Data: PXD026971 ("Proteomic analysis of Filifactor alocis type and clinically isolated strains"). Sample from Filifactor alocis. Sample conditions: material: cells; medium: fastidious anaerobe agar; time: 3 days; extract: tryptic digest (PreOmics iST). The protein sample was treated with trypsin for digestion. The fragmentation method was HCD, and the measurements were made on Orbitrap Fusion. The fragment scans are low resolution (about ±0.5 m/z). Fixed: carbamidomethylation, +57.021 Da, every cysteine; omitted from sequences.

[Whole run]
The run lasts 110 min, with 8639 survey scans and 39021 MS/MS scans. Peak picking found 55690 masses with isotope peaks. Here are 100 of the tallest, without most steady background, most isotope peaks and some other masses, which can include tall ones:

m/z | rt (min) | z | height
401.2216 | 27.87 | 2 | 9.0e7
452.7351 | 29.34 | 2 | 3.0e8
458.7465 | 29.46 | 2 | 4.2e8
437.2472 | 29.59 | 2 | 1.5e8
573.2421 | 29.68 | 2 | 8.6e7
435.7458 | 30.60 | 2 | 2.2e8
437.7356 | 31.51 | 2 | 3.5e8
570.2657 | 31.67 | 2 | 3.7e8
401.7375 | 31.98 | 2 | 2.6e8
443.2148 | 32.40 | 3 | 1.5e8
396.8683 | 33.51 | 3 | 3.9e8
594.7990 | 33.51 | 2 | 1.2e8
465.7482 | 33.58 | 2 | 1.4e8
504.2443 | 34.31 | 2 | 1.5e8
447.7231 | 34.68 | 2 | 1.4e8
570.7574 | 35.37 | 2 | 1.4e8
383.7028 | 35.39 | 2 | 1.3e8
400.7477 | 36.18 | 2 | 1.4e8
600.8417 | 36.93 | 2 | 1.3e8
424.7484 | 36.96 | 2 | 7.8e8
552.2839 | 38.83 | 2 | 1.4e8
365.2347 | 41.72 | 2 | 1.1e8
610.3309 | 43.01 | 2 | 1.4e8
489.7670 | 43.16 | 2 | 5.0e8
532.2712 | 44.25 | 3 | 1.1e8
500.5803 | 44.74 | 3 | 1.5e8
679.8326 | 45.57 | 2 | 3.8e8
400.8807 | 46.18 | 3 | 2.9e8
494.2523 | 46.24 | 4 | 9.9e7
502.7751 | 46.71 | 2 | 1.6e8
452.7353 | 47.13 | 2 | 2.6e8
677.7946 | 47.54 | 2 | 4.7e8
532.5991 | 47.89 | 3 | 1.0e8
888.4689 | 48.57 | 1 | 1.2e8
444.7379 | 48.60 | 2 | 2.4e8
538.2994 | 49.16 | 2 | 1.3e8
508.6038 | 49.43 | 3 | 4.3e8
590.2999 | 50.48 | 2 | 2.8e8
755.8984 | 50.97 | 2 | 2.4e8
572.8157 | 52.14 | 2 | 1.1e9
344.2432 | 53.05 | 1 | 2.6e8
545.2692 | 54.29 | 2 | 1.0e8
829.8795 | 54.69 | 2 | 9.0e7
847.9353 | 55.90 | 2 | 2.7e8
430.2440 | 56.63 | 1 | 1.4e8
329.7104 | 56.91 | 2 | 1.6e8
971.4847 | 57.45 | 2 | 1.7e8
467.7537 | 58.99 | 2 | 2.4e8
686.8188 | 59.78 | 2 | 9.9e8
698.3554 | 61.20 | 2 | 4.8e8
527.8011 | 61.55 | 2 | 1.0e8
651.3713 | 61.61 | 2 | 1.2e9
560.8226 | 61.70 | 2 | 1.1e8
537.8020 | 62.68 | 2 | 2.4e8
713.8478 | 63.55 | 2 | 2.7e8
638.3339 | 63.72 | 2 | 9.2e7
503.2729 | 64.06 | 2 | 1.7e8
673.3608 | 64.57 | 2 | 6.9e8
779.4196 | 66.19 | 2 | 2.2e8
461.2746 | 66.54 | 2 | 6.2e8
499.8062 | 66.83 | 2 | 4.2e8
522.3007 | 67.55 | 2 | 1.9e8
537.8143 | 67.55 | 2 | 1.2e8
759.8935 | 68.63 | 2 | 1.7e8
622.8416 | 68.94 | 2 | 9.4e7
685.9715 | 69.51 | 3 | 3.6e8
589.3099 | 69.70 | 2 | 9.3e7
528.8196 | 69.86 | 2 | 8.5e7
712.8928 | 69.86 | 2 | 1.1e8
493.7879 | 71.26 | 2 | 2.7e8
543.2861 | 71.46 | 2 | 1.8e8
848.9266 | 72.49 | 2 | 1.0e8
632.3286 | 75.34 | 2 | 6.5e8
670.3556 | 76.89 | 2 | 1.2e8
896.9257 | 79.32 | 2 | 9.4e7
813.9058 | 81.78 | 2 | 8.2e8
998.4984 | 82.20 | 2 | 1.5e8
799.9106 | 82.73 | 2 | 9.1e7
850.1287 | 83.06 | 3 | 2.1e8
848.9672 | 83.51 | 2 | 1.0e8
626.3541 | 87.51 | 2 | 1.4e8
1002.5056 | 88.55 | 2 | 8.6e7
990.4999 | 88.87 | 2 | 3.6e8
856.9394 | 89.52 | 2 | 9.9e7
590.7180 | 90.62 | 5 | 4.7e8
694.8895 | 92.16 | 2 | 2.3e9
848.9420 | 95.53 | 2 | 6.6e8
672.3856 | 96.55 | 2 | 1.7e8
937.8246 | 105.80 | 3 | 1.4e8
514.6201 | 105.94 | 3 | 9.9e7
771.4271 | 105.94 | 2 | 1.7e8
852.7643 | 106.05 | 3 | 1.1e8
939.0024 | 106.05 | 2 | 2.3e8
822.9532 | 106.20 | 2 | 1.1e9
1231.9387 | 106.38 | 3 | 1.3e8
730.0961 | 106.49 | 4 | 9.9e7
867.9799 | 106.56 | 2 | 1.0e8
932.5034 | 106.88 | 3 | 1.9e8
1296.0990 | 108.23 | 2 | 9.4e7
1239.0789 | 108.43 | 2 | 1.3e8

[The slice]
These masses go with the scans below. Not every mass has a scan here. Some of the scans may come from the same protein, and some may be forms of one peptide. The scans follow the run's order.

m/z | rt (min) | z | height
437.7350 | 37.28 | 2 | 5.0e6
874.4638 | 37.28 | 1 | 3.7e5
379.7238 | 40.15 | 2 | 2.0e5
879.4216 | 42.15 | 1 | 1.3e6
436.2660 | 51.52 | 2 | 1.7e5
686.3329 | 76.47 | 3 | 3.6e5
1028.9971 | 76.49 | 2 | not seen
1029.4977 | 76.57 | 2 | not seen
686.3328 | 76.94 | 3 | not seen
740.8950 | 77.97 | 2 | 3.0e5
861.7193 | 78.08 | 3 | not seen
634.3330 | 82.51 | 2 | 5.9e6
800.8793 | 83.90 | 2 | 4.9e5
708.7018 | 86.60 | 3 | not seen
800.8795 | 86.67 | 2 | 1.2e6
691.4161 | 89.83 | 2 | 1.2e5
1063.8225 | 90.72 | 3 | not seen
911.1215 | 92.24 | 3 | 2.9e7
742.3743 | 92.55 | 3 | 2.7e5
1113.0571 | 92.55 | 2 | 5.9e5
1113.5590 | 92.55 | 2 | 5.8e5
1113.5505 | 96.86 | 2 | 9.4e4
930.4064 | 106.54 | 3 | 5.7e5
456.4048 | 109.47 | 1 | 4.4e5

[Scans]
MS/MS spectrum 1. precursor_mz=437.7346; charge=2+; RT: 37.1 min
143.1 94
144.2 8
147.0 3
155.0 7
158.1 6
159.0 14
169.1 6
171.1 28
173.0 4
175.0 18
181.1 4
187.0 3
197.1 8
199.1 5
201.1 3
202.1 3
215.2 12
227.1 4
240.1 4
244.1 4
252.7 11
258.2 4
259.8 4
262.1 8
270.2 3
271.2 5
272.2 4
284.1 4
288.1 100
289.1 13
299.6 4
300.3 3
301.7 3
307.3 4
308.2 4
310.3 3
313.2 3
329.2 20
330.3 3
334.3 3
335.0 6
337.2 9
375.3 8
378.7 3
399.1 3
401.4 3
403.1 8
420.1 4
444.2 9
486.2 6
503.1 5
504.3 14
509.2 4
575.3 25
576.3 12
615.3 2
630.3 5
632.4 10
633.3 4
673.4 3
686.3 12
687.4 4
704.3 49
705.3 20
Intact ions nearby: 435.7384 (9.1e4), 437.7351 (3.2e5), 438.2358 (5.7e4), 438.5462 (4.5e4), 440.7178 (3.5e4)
Identified fragments: 175.0: y1+ +R, 288.1: y2+ +I, 403.1: y3+ +D, 504.3: y4+ +T, 252.7: y4++, 575.3: y5+ +A, 704.3: y6+ +E, 171.1: b2+ +GI, 270.2: y2-H2O+, 486.2: y4-H2O+, 686.3: y6-H2O+, 143.1: a2+, 444.2: a5+, 576.3: y5+ isotope, 687.4: y6-H2O+ isotope, 705.3: y6+ isotope
First choice: GIEATDIR - good, 95%
Protein: HesB-like selenoprotein (HMPREF0389_00528, D6GSH0)

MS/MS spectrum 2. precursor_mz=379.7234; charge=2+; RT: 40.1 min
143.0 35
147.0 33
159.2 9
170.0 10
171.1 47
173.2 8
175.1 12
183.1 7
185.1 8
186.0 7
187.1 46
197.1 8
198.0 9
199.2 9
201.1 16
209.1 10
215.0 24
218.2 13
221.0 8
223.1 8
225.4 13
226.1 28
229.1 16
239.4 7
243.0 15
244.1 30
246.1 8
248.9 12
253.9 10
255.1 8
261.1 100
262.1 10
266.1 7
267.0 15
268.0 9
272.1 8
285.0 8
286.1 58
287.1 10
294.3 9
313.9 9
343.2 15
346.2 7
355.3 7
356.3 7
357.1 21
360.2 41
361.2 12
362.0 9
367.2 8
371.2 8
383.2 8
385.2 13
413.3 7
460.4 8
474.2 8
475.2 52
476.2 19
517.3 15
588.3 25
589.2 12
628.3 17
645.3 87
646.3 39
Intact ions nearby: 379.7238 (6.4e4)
Identified fragments: 147.0: y1+ +K, 261.1: y2+ +N, 360.2: y3+ +V, 475.2: y4+ +D, 588.3: y5+ +I, 645.3: y6+ +G, 171.1: b2+ +LG, 244.1: y2-NH3+, 343.2: y3-NH3+, 628.3: y6-NH3+, 266.1: b3-H2O+, 143.0: a2+, 361.2: y3+ isotope, 476.2: y4+ isotope, 589.2: y5+ isotope, 646.3: y6+ isotope
First choice: LGIDVNK - good, 95%
Protein: Monogalactosyldiacylglycerol synthase, C-terminal domain protein (HMPREF0389_00538, D6GSI0)

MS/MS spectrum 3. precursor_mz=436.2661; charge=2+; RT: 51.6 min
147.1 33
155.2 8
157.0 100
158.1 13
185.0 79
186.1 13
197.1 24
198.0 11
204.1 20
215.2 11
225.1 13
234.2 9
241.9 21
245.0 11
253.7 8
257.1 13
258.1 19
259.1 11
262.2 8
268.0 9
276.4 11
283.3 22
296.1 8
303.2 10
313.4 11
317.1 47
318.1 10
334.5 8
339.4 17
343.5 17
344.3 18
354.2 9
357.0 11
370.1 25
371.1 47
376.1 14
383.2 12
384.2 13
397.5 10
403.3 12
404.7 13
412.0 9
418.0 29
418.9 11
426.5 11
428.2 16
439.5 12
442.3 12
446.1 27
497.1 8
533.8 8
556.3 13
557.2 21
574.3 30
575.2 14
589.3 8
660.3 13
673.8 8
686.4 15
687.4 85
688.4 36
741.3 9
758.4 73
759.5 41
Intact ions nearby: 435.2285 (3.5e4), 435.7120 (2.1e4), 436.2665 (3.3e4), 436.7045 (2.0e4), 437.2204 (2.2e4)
Identified fragments: 147.1: y1+ +K, 204.1: y2+ +G, 317.1: y3+ +L, 446.1: y4+ +E, 574.3: y5+ +Q, 687.4: y6+ +L, 344.3: y6++, 758.4: y7+ +A, 185.0: b2+ +LA, 556.3: y5-H2O+, 741.3: y7-NH3+, 157.0: a2+, 575.2: y5+ isotope, 688.4: y6+ isotope, 759.5: y7+ isotope
First choice: LALQELGK - firm, 99%
Protein: DHHA1 domain protein (HMPREF0389_00330, D6GRX4)

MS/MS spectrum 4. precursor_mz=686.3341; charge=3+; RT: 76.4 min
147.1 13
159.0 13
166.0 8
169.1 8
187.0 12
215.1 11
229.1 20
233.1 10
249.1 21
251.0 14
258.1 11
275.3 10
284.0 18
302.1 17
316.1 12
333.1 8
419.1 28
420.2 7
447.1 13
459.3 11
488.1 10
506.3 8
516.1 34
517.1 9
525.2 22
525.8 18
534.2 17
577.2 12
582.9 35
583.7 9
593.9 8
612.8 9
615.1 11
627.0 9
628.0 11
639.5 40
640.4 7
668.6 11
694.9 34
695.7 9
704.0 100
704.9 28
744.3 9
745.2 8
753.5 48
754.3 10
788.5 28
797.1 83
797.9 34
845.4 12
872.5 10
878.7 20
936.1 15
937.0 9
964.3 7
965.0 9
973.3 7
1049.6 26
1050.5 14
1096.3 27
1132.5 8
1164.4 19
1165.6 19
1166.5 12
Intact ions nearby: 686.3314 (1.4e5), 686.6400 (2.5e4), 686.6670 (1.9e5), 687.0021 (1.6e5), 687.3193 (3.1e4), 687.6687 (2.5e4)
Identified fragments: 147.1: y1+ +K, 275.3: y2+ +Q, 744.3: y6+, 845.4: y7+ +T, 1049.6: y9+ +GF, 525.2: y9++, 1164.4: y10+ +D, 582.9: y10++, 639.5: y11++ +I, 704.0: y12++ +E, 753.5: y13++ +V, 797.1: y14++ +S, 878.7: y15++ +Y, 936.1: y16++ +D, 964.3: y17++ +G, 187.0: b2+ +EG, 302.1: b3+ +D, 258.1: y2-NH3+, 694.9: y12-H2O++, 169.1: b2-H2O+, 284.0: b3-H2O+, 534.2: b5-H2O+, 159.0: a2+, 1050.5: y9+ isotope
First choice: EGDYSVEIDGFTLRAEQK - firm, 99%
Protein: HesB-like selenoprotein (HMPREF0389_00528, D6GSH0)

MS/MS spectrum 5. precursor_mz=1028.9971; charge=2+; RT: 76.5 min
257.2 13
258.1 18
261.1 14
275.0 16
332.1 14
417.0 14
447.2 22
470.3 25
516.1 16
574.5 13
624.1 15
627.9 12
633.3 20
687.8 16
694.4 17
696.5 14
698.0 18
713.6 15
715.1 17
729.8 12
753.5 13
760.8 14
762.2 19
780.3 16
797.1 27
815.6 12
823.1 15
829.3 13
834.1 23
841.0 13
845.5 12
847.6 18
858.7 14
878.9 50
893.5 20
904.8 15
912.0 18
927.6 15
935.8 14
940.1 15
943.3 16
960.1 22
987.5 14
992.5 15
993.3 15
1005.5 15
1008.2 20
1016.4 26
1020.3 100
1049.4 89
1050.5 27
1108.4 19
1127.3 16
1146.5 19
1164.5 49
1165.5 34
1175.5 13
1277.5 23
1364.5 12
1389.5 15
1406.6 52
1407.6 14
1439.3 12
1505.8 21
Same neutral mass as scan 4, at another charge and at about the same time. Recurring here: that scan's y2+, y7+, y9+, y10+, y13++, y14++, y15++ and y16++.
Identified fragments: 275.0: y2+ +QK, 845.5: y7+, 992.5: y8+ +F, 1049.4: y9+ +G, 1164.5: y10+ +D, 1277.5: y11+ +I, 1406.6: y12+ +E, 1505.8: y13+ +V, 753.5: y13++, 797.1: y14++ +S, 878.9: y15++ +Y, 935.8: y16++ +D, 780.3: b7+, 893.5: b8+ +I, 1008.2: b9+ +D, 258.1: y2-NH3+, 1146.5: y10-H2O+, 447.2: b4-H2O+, 633.3: b6-H2O+, 762.2: b7-H2O+, 1020.3: p-H2O++, 1050.5: y9+ isotope, 1165.5: y10+ isotope, 1407.6: y12+ isotope
First choice: EGDYSVEIDGFTLRAEQK - firm, 99%
Protein: HesB-like selenoprotein (HMPREF0389_00528, D6GSH0)

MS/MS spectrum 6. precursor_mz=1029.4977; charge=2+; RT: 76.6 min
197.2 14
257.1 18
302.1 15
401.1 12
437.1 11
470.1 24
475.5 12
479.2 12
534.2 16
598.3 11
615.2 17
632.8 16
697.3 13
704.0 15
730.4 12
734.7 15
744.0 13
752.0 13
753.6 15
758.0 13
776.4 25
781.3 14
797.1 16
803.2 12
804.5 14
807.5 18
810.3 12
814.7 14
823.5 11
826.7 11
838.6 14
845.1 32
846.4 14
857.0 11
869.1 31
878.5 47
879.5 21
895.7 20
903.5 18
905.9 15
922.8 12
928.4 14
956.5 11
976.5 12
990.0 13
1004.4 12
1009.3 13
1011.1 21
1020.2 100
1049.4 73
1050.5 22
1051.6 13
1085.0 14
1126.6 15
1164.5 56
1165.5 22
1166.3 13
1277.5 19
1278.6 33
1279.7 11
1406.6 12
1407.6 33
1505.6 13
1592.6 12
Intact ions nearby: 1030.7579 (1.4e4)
Identified fragments: 845.1: y7+, 1049.4: y9+ +GF, 1164.5: y10+ +D, 1277.5: y11+ +I, 1406.6: y12+ +E, 704.0: y12++, 1505.6: y13+ +V, 753.6: y13++, 1592.6: y14+ +S, 797.1: y14++, 878.5: y15++ +Y, 302.1: b3+ +EGD, 257.1: y2-H2O+, 534.2: b5-H2O+, 437.1: a4+, 1020.2: p-H2O++, 1050.5: y9+ isotope, 1165.5: y10+ isotope
First choice: EGDYSVEIDGFTLRAEQK as its M+1 isotope - firm, 99%
Protein: HesB-like selenoprotein (HMPREF0389_00528, D6GSH0)

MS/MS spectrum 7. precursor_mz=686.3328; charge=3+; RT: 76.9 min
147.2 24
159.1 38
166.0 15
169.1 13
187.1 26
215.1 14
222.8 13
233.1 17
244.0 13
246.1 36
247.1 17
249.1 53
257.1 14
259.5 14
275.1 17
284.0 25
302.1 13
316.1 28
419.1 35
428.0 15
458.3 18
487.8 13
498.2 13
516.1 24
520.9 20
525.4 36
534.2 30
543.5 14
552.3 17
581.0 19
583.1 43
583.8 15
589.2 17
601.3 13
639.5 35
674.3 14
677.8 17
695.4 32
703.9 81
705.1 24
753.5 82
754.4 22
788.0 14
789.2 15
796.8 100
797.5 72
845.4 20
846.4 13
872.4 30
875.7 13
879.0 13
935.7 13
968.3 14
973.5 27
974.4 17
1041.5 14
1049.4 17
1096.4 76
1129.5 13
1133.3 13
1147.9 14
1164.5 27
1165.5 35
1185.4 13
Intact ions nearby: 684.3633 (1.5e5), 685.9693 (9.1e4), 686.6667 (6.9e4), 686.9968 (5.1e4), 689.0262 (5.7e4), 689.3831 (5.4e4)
The same neutral mass as scan 5, at another charge and at about the same time. Recurring here: that scan's y2+, y7+, y9+, y10+, y13++ and y14++.
Identified fragments: 147.2: y1+ +K, 275.1: y2+ +Q, 845.4: y7+, 1049.4: y9+ +GF, 525.4: y9++, 1164.5: y10+ +D, 583.1: y10++, 639.5: y11++ +I, 703.9: y12++ +E, 753.5: y13++ +V, 796.8: y14++ +S, 187.1: b2+ +EG, 302.1: b3+ +D, 552.3: b5+ +YS, 257.1: y2-H2O+, 458.3: y4-NH3+, 169.1: b2-H2O+, 284.0: b3-H2O+, 534.2: b5-H2O+, 159.1: a2+, 846.4: y7+ isotope
First choice: EGDYSVEIDGFTLRAEQK - firm, 99%
Protein: HesB-like selenoprotein (HMPREF0389_00528, D6GSH0)

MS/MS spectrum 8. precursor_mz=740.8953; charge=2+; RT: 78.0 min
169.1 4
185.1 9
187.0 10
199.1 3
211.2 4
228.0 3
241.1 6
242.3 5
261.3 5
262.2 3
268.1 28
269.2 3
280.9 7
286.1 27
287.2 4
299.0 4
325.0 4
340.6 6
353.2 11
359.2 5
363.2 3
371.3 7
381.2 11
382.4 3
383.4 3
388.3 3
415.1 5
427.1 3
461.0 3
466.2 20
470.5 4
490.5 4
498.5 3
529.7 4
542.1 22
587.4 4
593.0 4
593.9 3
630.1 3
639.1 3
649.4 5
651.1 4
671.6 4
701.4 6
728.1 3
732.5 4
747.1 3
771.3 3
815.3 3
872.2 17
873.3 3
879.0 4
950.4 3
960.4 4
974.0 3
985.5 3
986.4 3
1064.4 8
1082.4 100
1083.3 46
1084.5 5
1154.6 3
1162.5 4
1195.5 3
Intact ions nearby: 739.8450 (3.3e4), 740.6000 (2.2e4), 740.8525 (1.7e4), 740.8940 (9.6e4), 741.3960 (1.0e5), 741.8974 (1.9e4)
Identified fragments: 466.2: y4+, 815.3: y7+ +YAD, 872.2: y8+ +G, 985.5: y9+ +I, 1082.4: y10+ +P, 542.1: y10++, 185.1: b2+ +IA, 286.1: b3+ +T, 268.1: b3-H2O+, 381.2: b4-H2O+, 371.3: a4+, 873.3: y8+ isotope, 1083.3: y10+ isotope
First choice: IATIPIGYADGFSR - firm, 99%
Protein: Alanine racemase (alr, D6GRZ1)

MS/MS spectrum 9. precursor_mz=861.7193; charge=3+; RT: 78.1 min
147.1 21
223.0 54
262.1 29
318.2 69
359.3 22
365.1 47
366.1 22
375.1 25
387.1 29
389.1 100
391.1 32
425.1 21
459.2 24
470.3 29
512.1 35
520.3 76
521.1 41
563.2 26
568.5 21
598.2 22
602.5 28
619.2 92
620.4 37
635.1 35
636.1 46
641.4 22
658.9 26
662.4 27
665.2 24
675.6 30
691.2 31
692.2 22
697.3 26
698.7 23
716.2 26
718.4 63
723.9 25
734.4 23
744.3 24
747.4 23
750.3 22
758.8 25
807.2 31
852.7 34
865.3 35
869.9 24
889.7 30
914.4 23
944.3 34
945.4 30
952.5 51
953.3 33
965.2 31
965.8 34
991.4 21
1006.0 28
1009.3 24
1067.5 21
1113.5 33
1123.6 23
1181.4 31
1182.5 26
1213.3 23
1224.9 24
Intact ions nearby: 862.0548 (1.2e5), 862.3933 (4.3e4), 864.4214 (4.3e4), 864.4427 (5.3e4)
Identified fragments: no assignments
First choice: none found

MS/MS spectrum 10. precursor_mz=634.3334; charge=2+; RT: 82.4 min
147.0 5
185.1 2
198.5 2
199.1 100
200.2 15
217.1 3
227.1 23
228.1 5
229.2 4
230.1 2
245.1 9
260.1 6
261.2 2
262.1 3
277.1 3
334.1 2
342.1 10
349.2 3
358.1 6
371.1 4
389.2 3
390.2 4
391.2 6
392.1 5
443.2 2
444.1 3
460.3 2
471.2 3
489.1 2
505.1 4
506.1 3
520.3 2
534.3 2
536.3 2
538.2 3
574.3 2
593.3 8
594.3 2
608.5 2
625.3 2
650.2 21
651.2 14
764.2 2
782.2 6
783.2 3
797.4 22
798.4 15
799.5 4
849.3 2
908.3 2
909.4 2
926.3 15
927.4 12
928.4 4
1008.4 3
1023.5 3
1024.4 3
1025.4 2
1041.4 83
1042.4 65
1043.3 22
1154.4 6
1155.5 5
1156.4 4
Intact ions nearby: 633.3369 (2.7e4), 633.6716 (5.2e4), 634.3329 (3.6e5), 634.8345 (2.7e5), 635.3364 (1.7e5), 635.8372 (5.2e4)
Identified fragments: 147.0: y1+ +K, 260.1: y2+ +I, 389.2: y3+ +E, 536.3: y4+ +F, 593.3: y5+ +G, 650.2: y6+ +G, 797.4: y7+ +F, 926.3: y8+ +E, 1041.4: y9+ +D, 1154.4: y10+ +I, 227.1: b2+ +LI, 342.1: b3+ +D, 471.2: b4+ +E, 1008.4: b9+, 371.1: y3-H2O+, 908.3: y8-H2O+, 1023.5: y9-H2O+, 1024.4: y9-NH3+, 199.1: a2+, 443.2: a4+, 594.3: y5+ isotope, 1042.4: y9+ isotope, 1155.5: y10+ isotope
First choice: LIDEFGGFEIK - firm, 99%
Protein: HesB-like selenoprotein (HMPREF0389_00528, D6GSH0)

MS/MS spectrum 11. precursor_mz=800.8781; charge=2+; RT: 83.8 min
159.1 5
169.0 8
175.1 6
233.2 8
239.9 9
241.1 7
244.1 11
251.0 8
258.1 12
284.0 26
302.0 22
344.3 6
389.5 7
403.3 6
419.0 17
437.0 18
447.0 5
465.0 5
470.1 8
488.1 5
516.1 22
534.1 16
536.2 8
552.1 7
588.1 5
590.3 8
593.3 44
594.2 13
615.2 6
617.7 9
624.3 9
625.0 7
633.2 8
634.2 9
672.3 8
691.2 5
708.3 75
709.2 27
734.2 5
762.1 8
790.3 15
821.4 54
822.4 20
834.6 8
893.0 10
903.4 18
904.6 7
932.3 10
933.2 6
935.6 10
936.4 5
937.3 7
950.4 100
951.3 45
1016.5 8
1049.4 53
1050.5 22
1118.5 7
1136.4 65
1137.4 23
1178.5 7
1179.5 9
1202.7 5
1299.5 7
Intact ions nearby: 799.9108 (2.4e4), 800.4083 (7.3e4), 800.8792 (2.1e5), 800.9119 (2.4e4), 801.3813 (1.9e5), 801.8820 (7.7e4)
Compared with scan 7, this peptide measures about 456.23 Da lighter. Recurring here: that scan's b3+ and b5+. Moved by the same mass: that scan's y9+ to 593.3 (y5+ here), y10+ to 708.3 (y6+ here).
Identified fragments: 175.1: y1+ +R, 536.2: y4+ +FTL, 593.3: y5+ +G, 708.3: y6+ +D, 821.4: y7+ +I, 950.4: y8+ +E, 1049.4: y9+ +V, 1136.4: y10+ +S, 1299.5: y11+ +Y, 302.0: b3+ +EGD, 465.0: b4+ +Y, 552.1: b5+ +S, 691.2: y6-NH3+, 932.3: y8-H2O+, 1118.5: y10-H2O+, 169.0: b2-H2O+, 284.0: b3-H2O+, 447.0: b4-H2O+, 534.1: b5-H2O+, 633.2: b6-H2O+, 762.1: b7-H2O+, 159.1: a2+, 437.0: a4+, 594.2: y5+ isotope, 709.2: y6+ isotope, 822.4: y7+ isotope, 933.2: y8-H2O+ isotope, 951.3: y8+ isotope, 1050.5: y9+ isotope, 1137.4: y10+ isotope
First choice: EGDYSVEIDGFTLR - firm, 99%
Protein: HesB-like selenoprotein (HMPREF0389_00528, D6GSH0)

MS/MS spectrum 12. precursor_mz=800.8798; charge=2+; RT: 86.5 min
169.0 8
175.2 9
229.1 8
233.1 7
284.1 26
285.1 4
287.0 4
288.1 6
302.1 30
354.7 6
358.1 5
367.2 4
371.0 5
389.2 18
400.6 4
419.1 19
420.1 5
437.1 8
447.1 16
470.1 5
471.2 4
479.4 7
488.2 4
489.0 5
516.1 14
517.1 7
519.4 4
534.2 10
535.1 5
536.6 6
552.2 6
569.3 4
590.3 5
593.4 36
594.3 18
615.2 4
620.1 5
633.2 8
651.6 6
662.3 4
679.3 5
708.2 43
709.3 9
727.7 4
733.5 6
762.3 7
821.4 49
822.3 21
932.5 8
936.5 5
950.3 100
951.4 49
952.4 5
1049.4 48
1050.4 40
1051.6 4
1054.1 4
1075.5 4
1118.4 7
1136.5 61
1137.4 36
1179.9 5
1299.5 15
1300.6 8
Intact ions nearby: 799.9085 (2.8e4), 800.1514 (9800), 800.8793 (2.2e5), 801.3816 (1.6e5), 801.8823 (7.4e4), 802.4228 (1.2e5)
Same precursor as scan 11, but 3 min later. Shared peaks include scan 11's y1+, y5+, y6+, y7+, y8+, y9+, y10+ and y11+.
Identified fragments: 175.2: y1+ +R, 288.1: y2+ +L, 389.2: y3+ +T, 593.4: y5+ +GF, 708.2: y6+ +D, 821.4: y7+ +I, 950.3: y8+ +E, 1049.4: y9+ +V, 1136.5: y10+ +S, 1299.5: y11+ +Y, 302.1: b3+ +EGD, 552.2: b5+ +YS, 932.5: y8-H2O+, 1118.4: y10-H2O+, 169.0: b2-H2O+, 284.1: b3-H2O+, 447.1: b4-H2O+, 534.2: b5-H2O+, 633.2: b6-H2O+, 762.3: b7-H2O+, 437.1: a4+, 594.3: y5+ isotope, 709.3: y6+ isotope, 822.3: y7+ isotope, 951.4: y8+ isotope, 1050.4: y9+ isotope, 1137.4: y10+ isotope, 1300.6: y11+ isotope
First choice: EGDYSVEIDGFTLR - firm, 99%
Protein: HesB-like selenoprotein (HMPREF0389_00528, D6GSH0)

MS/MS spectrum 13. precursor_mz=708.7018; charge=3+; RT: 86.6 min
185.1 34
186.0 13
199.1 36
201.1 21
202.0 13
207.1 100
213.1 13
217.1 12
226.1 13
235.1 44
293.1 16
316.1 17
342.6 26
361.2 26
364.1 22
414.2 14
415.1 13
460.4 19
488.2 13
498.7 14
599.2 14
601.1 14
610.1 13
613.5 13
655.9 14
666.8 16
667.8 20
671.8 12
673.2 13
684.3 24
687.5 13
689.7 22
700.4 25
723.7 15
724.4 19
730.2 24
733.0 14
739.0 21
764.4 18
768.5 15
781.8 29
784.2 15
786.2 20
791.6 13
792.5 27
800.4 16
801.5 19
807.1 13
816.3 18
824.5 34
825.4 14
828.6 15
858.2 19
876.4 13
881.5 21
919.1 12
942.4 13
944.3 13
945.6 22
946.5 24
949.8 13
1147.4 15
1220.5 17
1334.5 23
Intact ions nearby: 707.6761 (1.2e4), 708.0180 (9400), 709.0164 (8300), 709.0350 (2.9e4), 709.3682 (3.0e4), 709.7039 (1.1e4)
Identified fragments: no assignments
First choice: none found

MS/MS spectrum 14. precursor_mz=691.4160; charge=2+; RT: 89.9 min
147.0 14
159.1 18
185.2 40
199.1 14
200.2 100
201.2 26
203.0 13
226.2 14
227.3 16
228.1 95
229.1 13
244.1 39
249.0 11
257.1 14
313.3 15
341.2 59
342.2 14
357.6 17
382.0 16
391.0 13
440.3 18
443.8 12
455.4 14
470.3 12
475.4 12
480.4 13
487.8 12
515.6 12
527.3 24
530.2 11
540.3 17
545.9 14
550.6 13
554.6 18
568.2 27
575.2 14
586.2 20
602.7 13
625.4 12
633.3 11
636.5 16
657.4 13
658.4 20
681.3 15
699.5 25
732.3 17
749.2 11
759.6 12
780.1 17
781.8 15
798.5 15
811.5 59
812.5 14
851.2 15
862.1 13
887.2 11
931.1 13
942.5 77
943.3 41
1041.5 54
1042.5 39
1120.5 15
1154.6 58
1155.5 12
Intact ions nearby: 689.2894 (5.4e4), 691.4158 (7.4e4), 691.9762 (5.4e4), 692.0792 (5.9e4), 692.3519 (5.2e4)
Identified fragments: 147.0: y1+ +K, 244.1: y2+ +P, 470.3: y4+ +LL, 527.3: y5+ +G, 811.5: y9+, 942.5: y10+ +M, 1041.5: y11+ +V, 1154.6: y12+ +L, 228.1: b2+ +NI, 341.2: b3+ +L, 440.3: b4+ +V, 1120.5: b12-H2O+, 200.2: a2+, 812.5: y9+ isotope, 943.3: y10+ isotope, 1042.5: y11+ isotope, 1155.5: y12+ isotope
First choice: NILVMGGGLGLLPK - firm, 99%
Protein: Monogalactosyldiacylglycerol synthase, C-terminal domain protein (HMPREF0389_00538, D6GSI0)

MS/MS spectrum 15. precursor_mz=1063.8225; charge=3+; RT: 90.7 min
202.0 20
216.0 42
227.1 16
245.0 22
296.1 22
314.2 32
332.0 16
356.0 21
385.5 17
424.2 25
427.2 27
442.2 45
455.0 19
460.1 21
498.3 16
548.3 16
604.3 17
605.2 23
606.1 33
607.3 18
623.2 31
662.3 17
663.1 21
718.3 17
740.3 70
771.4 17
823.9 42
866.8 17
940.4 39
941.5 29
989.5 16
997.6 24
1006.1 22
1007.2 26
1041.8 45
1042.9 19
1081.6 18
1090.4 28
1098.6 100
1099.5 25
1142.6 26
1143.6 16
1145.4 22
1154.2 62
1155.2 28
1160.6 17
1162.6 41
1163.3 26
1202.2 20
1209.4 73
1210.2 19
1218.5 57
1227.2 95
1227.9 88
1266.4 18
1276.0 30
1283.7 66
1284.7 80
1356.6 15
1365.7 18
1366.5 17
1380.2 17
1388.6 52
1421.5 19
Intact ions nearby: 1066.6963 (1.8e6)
Identified fragments: no assignments
First choice: unassigned

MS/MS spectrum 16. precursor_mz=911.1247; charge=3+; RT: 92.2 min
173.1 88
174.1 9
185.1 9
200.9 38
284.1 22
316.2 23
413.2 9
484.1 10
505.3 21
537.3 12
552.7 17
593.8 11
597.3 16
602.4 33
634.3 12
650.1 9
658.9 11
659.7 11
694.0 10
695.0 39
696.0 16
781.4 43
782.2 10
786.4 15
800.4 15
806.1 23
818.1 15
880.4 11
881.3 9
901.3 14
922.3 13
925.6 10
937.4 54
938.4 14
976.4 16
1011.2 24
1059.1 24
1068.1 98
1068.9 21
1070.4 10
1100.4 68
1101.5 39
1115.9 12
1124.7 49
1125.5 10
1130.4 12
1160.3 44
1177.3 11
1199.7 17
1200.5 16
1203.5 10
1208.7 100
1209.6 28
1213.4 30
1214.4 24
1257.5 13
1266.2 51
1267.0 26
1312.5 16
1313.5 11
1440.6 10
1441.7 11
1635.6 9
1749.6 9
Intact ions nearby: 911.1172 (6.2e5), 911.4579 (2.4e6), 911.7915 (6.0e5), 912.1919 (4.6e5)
Identified fragments: no assignments
First choice: none found

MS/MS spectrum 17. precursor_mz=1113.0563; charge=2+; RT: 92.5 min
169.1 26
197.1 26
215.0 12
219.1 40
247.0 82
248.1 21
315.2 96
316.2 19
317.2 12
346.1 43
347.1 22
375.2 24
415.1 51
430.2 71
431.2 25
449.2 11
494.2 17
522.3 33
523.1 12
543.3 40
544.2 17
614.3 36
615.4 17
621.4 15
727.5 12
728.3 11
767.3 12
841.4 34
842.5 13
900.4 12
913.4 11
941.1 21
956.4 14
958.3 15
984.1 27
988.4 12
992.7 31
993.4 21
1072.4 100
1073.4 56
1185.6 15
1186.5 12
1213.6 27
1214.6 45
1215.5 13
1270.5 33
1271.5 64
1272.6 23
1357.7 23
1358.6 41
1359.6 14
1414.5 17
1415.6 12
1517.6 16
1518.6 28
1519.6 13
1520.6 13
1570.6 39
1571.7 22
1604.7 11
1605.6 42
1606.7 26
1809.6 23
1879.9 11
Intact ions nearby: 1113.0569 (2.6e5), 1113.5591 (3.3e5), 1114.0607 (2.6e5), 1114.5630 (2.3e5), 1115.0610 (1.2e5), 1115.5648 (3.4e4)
Identified fragments: 315.2: y3+ +PAK, 430.2: y4+ +D, 543.3: y5+ +I, 614.3: y6+ +A, 727.5: y7+ +L, 841.4: y8+ +N, 988.4: y9+ +F, 1213.6: y11+ +PQ, 1270.5: y12+ +G, 1357.7: y13+ +S, 1517.6: y14+ +C, 1604.7: y15+ +S, 1879.9: y18+ +AGF, 247.0: b2+ +VF, 346.1: b3+ +V, 621.4: b6+ +AGF, 219.1: a2+, 431.2: y4+ isotope, 544.2: y5+ isotope, 615.4: y6+ isotope, 842.5: y8+ isotope
First choice: VFVAGFSCSGPQFNLAIDPAK - firm, 99%
Protein: HesB-like selenoprotein (HMPREF0389_00528, D6GSH0)

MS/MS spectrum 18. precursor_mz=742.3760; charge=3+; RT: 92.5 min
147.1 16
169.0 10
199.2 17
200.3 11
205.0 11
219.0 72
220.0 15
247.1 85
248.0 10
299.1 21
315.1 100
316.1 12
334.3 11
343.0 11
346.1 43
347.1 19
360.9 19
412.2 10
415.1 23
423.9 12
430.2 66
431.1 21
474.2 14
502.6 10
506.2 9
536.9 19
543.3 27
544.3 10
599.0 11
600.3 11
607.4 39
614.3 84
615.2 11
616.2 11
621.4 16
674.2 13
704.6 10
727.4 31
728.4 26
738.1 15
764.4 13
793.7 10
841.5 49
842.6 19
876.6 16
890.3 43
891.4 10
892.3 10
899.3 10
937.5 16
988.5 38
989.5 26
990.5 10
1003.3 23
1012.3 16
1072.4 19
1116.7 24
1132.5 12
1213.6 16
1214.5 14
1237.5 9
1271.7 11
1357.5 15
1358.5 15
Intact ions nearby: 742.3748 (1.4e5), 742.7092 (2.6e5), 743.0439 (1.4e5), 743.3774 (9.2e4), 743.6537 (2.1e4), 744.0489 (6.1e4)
Same neutral mass as scan 17, in a different charge state and at about the same time. Shared peaks include scan 17's y3+, y4+, y5+, y6+, y7+, y8+, y9+ and y11+.
Identified fragments: 147.1: y1+ +K, 315.1: y3+ +PA, 430.2: y4+ +D, 543.3: y5+ +I, 614.3: y6+ +A, 727.4: y7+ +L, 841.5: y8+ +N, 988.5: y9+ +F, 1116.7: y10+ +Q, 1213.6: y11+ +P, 607.4: y11++, 876.6: y16++, 247.1: b2+ +VF, 346.1: b3+ +V, 474.2: b5+ +AG, 621.4: b6+ +F, 1012.3: b10+, 1237.5: b12+ +PQ, 412.2: y4-H2O+, 937.5: b9-H2O+, 219.0: a2+, 431.1: y4+ isotope, 544.3: y5+ isotope, 615.2: y6+ isotope, 842.6: y8+ isotope, 989.5: y9+ isotope, 1214.5: y11+ isotope
First choice: VFVAGFSCSGPQFNLAIDPAK - firm, 99%
Protein: HesB-like selenoprotein (HMPREF0389_00528, D6GSH0)

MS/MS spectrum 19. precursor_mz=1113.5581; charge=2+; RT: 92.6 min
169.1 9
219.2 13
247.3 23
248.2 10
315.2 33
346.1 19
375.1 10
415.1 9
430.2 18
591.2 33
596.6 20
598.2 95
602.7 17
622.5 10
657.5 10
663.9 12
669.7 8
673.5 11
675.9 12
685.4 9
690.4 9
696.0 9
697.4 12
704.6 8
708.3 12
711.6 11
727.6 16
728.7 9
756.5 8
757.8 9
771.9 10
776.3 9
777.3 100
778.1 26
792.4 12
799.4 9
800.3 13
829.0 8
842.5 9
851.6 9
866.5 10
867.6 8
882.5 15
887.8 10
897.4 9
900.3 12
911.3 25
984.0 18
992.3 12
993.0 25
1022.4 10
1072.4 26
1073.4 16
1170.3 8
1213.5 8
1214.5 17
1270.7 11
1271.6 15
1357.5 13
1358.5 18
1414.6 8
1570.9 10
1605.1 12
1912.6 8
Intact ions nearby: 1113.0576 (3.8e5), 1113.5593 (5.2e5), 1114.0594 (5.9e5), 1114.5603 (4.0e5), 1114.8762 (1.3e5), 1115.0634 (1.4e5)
Identified fragments: 315.2: y3+ +PAK, 430.2: y4+ +D, 727.6: y7+ +LAI, 1213.5: y11+, 1270.7: y12+ +G, 1357.5: y13+ +S, 247.3: b2+ +VF, 346.1: b3+ +V, 708.3: b7+, 598.2: y11-H2O++, 690.4: b7-H2O+, 219.2: a2+, 728.7: y7+ isotope
First choice: VFVAGFSCSGPQFNLAIDPAK as its M+1 isotope - good, 90%; VFVAGFSCSGPQFN[Deamidated]LAIDPAK - speculative, 5%
The 1 Da shift has two readings: isotope or deamidation.
Protein: HesB-like selenoprotein (HMPREF0389_00528, D6GSH0)

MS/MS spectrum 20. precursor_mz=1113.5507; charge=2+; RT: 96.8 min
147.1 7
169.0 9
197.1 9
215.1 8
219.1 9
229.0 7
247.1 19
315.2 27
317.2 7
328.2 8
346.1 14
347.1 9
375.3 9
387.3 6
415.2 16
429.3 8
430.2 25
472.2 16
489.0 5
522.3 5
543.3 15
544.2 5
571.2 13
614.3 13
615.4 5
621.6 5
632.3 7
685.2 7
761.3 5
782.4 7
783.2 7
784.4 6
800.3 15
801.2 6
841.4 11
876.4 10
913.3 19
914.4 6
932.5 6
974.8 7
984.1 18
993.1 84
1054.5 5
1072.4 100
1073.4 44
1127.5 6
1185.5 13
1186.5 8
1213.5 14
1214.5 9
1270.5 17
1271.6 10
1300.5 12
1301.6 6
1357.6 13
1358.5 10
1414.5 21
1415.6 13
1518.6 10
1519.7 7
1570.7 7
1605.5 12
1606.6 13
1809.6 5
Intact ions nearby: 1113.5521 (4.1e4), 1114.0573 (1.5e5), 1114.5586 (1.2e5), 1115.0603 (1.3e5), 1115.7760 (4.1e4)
Relative to scan 18, the neutral mass is about 0.98 Da heavier. Recurring here: scan 18's b2+, b3+, y1+, y3+, y4+, y5+, y6+ and y8+.
Identified fragments: 147.1: y1+ +K, 315.2: y3+ +PA, 430.2: y4+ +D, 543.3: y5+ +I, 614.3: y6+ +A, 841.4: y8+ +NL, 1271.6: y12+, 1518.6: y14+ +CS, 247.1: b2+ +VF, 346.1: b3+ +V, 229.0: b2-H2O+, 328.2: b3-H2O+, 219.1: a2+, 1357.6: a13+, 544.2: y5+ isotope, 615.4: y6+ isotope, 1519.7: y14+ isotope
First choice: VFVAGFSCSGPQ[Deamidated]FNLAIDPAK - fair, 70%; VFVAGFSCSGPQFN[Deamidated]LAIDPAK - speculative, 20%
Positional isomers that this scan does not fully resolve.
Protein: HesB-like selenoprotein (HMPREF0389_00528, D6GSH0)

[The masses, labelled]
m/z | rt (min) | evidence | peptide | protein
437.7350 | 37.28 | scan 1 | GIEATDIR | HesB-like selenoprotein (D6GSH0)
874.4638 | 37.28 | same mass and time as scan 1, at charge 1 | GIEATDIR | HesB-like selenoprotein (D6GSH0)
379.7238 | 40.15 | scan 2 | LGIDVNK | Monogalactosyldiacylglycerol synthase, C-terminal domain protein (D6GSI0)
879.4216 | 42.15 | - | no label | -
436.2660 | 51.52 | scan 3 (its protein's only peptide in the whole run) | LALQELGK | DHHA1 domain protein (D6GRX4) (rests on one peptide)
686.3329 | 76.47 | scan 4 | EGDYSVEIDGFTLRAEQK | HesB-like selenoprotein (D6GSH0)
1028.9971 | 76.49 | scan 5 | EGDYSVEIDGFTLRAEQK | HesB-like selenoprotein (D6GSH0)
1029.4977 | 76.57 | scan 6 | EGDYSVEIDGFTLRAEQK as its M+1 isotope | HesB-like selenoprotein (D6GSH0)
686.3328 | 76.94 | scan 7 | EGDYSVEIDGFTLRAEQK | HesB-like selenoprotein (D6GSH0)
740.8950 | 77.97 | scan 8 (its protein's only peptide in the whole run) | IATIPIGYADGFSR | alr (rests on one peptide)
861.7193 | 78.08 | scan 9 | no label | -
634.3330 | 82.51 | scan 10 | LIDEFGGFEIK | HesB-like selenoprotein (D6GSH0)
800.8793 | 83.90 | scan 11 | EGDYSVEIDGFTLR | HesB-like selenoprotein (D6GSH0)
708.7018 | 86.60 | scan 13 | no label | -
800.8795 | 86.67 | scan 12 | EGDYSVEIDGFTLR | HesB-like selenoprotein (D6GSH0)
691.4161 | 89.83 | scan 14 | NILVMGGGLGLLPK | Monogalactosyldiacylglycerol synthase, C-terminal domain protein (D6GSI0)
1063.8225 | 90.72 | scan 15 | no label | -
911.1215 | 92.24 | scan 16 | no label | -
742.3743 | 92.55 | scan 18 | VFVAGFSCSGPQFNLAIDPAK | HesB-like selenoprotein (D6GSH0)
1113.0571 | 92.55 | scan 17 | VFVAGFSCSGPQFNLAIDPAK | HesB-like selenoprotein (D6GSH0)
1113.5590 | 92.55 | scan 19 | VFVAGFSCSGPQFNLAIDPAK as its M+1 isotope | HesB-like selenoprotein (D6GSH0)
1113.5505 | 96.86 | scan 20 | VFVAGFSCSGPQ[Deamidated]FNLAIDPAK (site uncertain) | HesB-like selenoprotein (D6GSH0)
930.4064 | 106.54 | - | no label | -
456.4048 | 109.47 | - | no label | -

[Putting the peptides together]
- Scans 1, 4, 5, 6, 7, 10, 11, 12, 17, 18, 19 and 20: 5 peptides of HesB-like selenoprotein (HMPREF0389_00528, D6GSH0). These scans cover residues 39-96 of its 126 residues.
- Scans 2 and 14: 2 peptides of Monogalactosyldiacylglycerol synthase, C-terminal domain protein (HMPREF0389_00538, D6GSI0). These scans cover residues 168-174 and 199-212 of its 368 residues.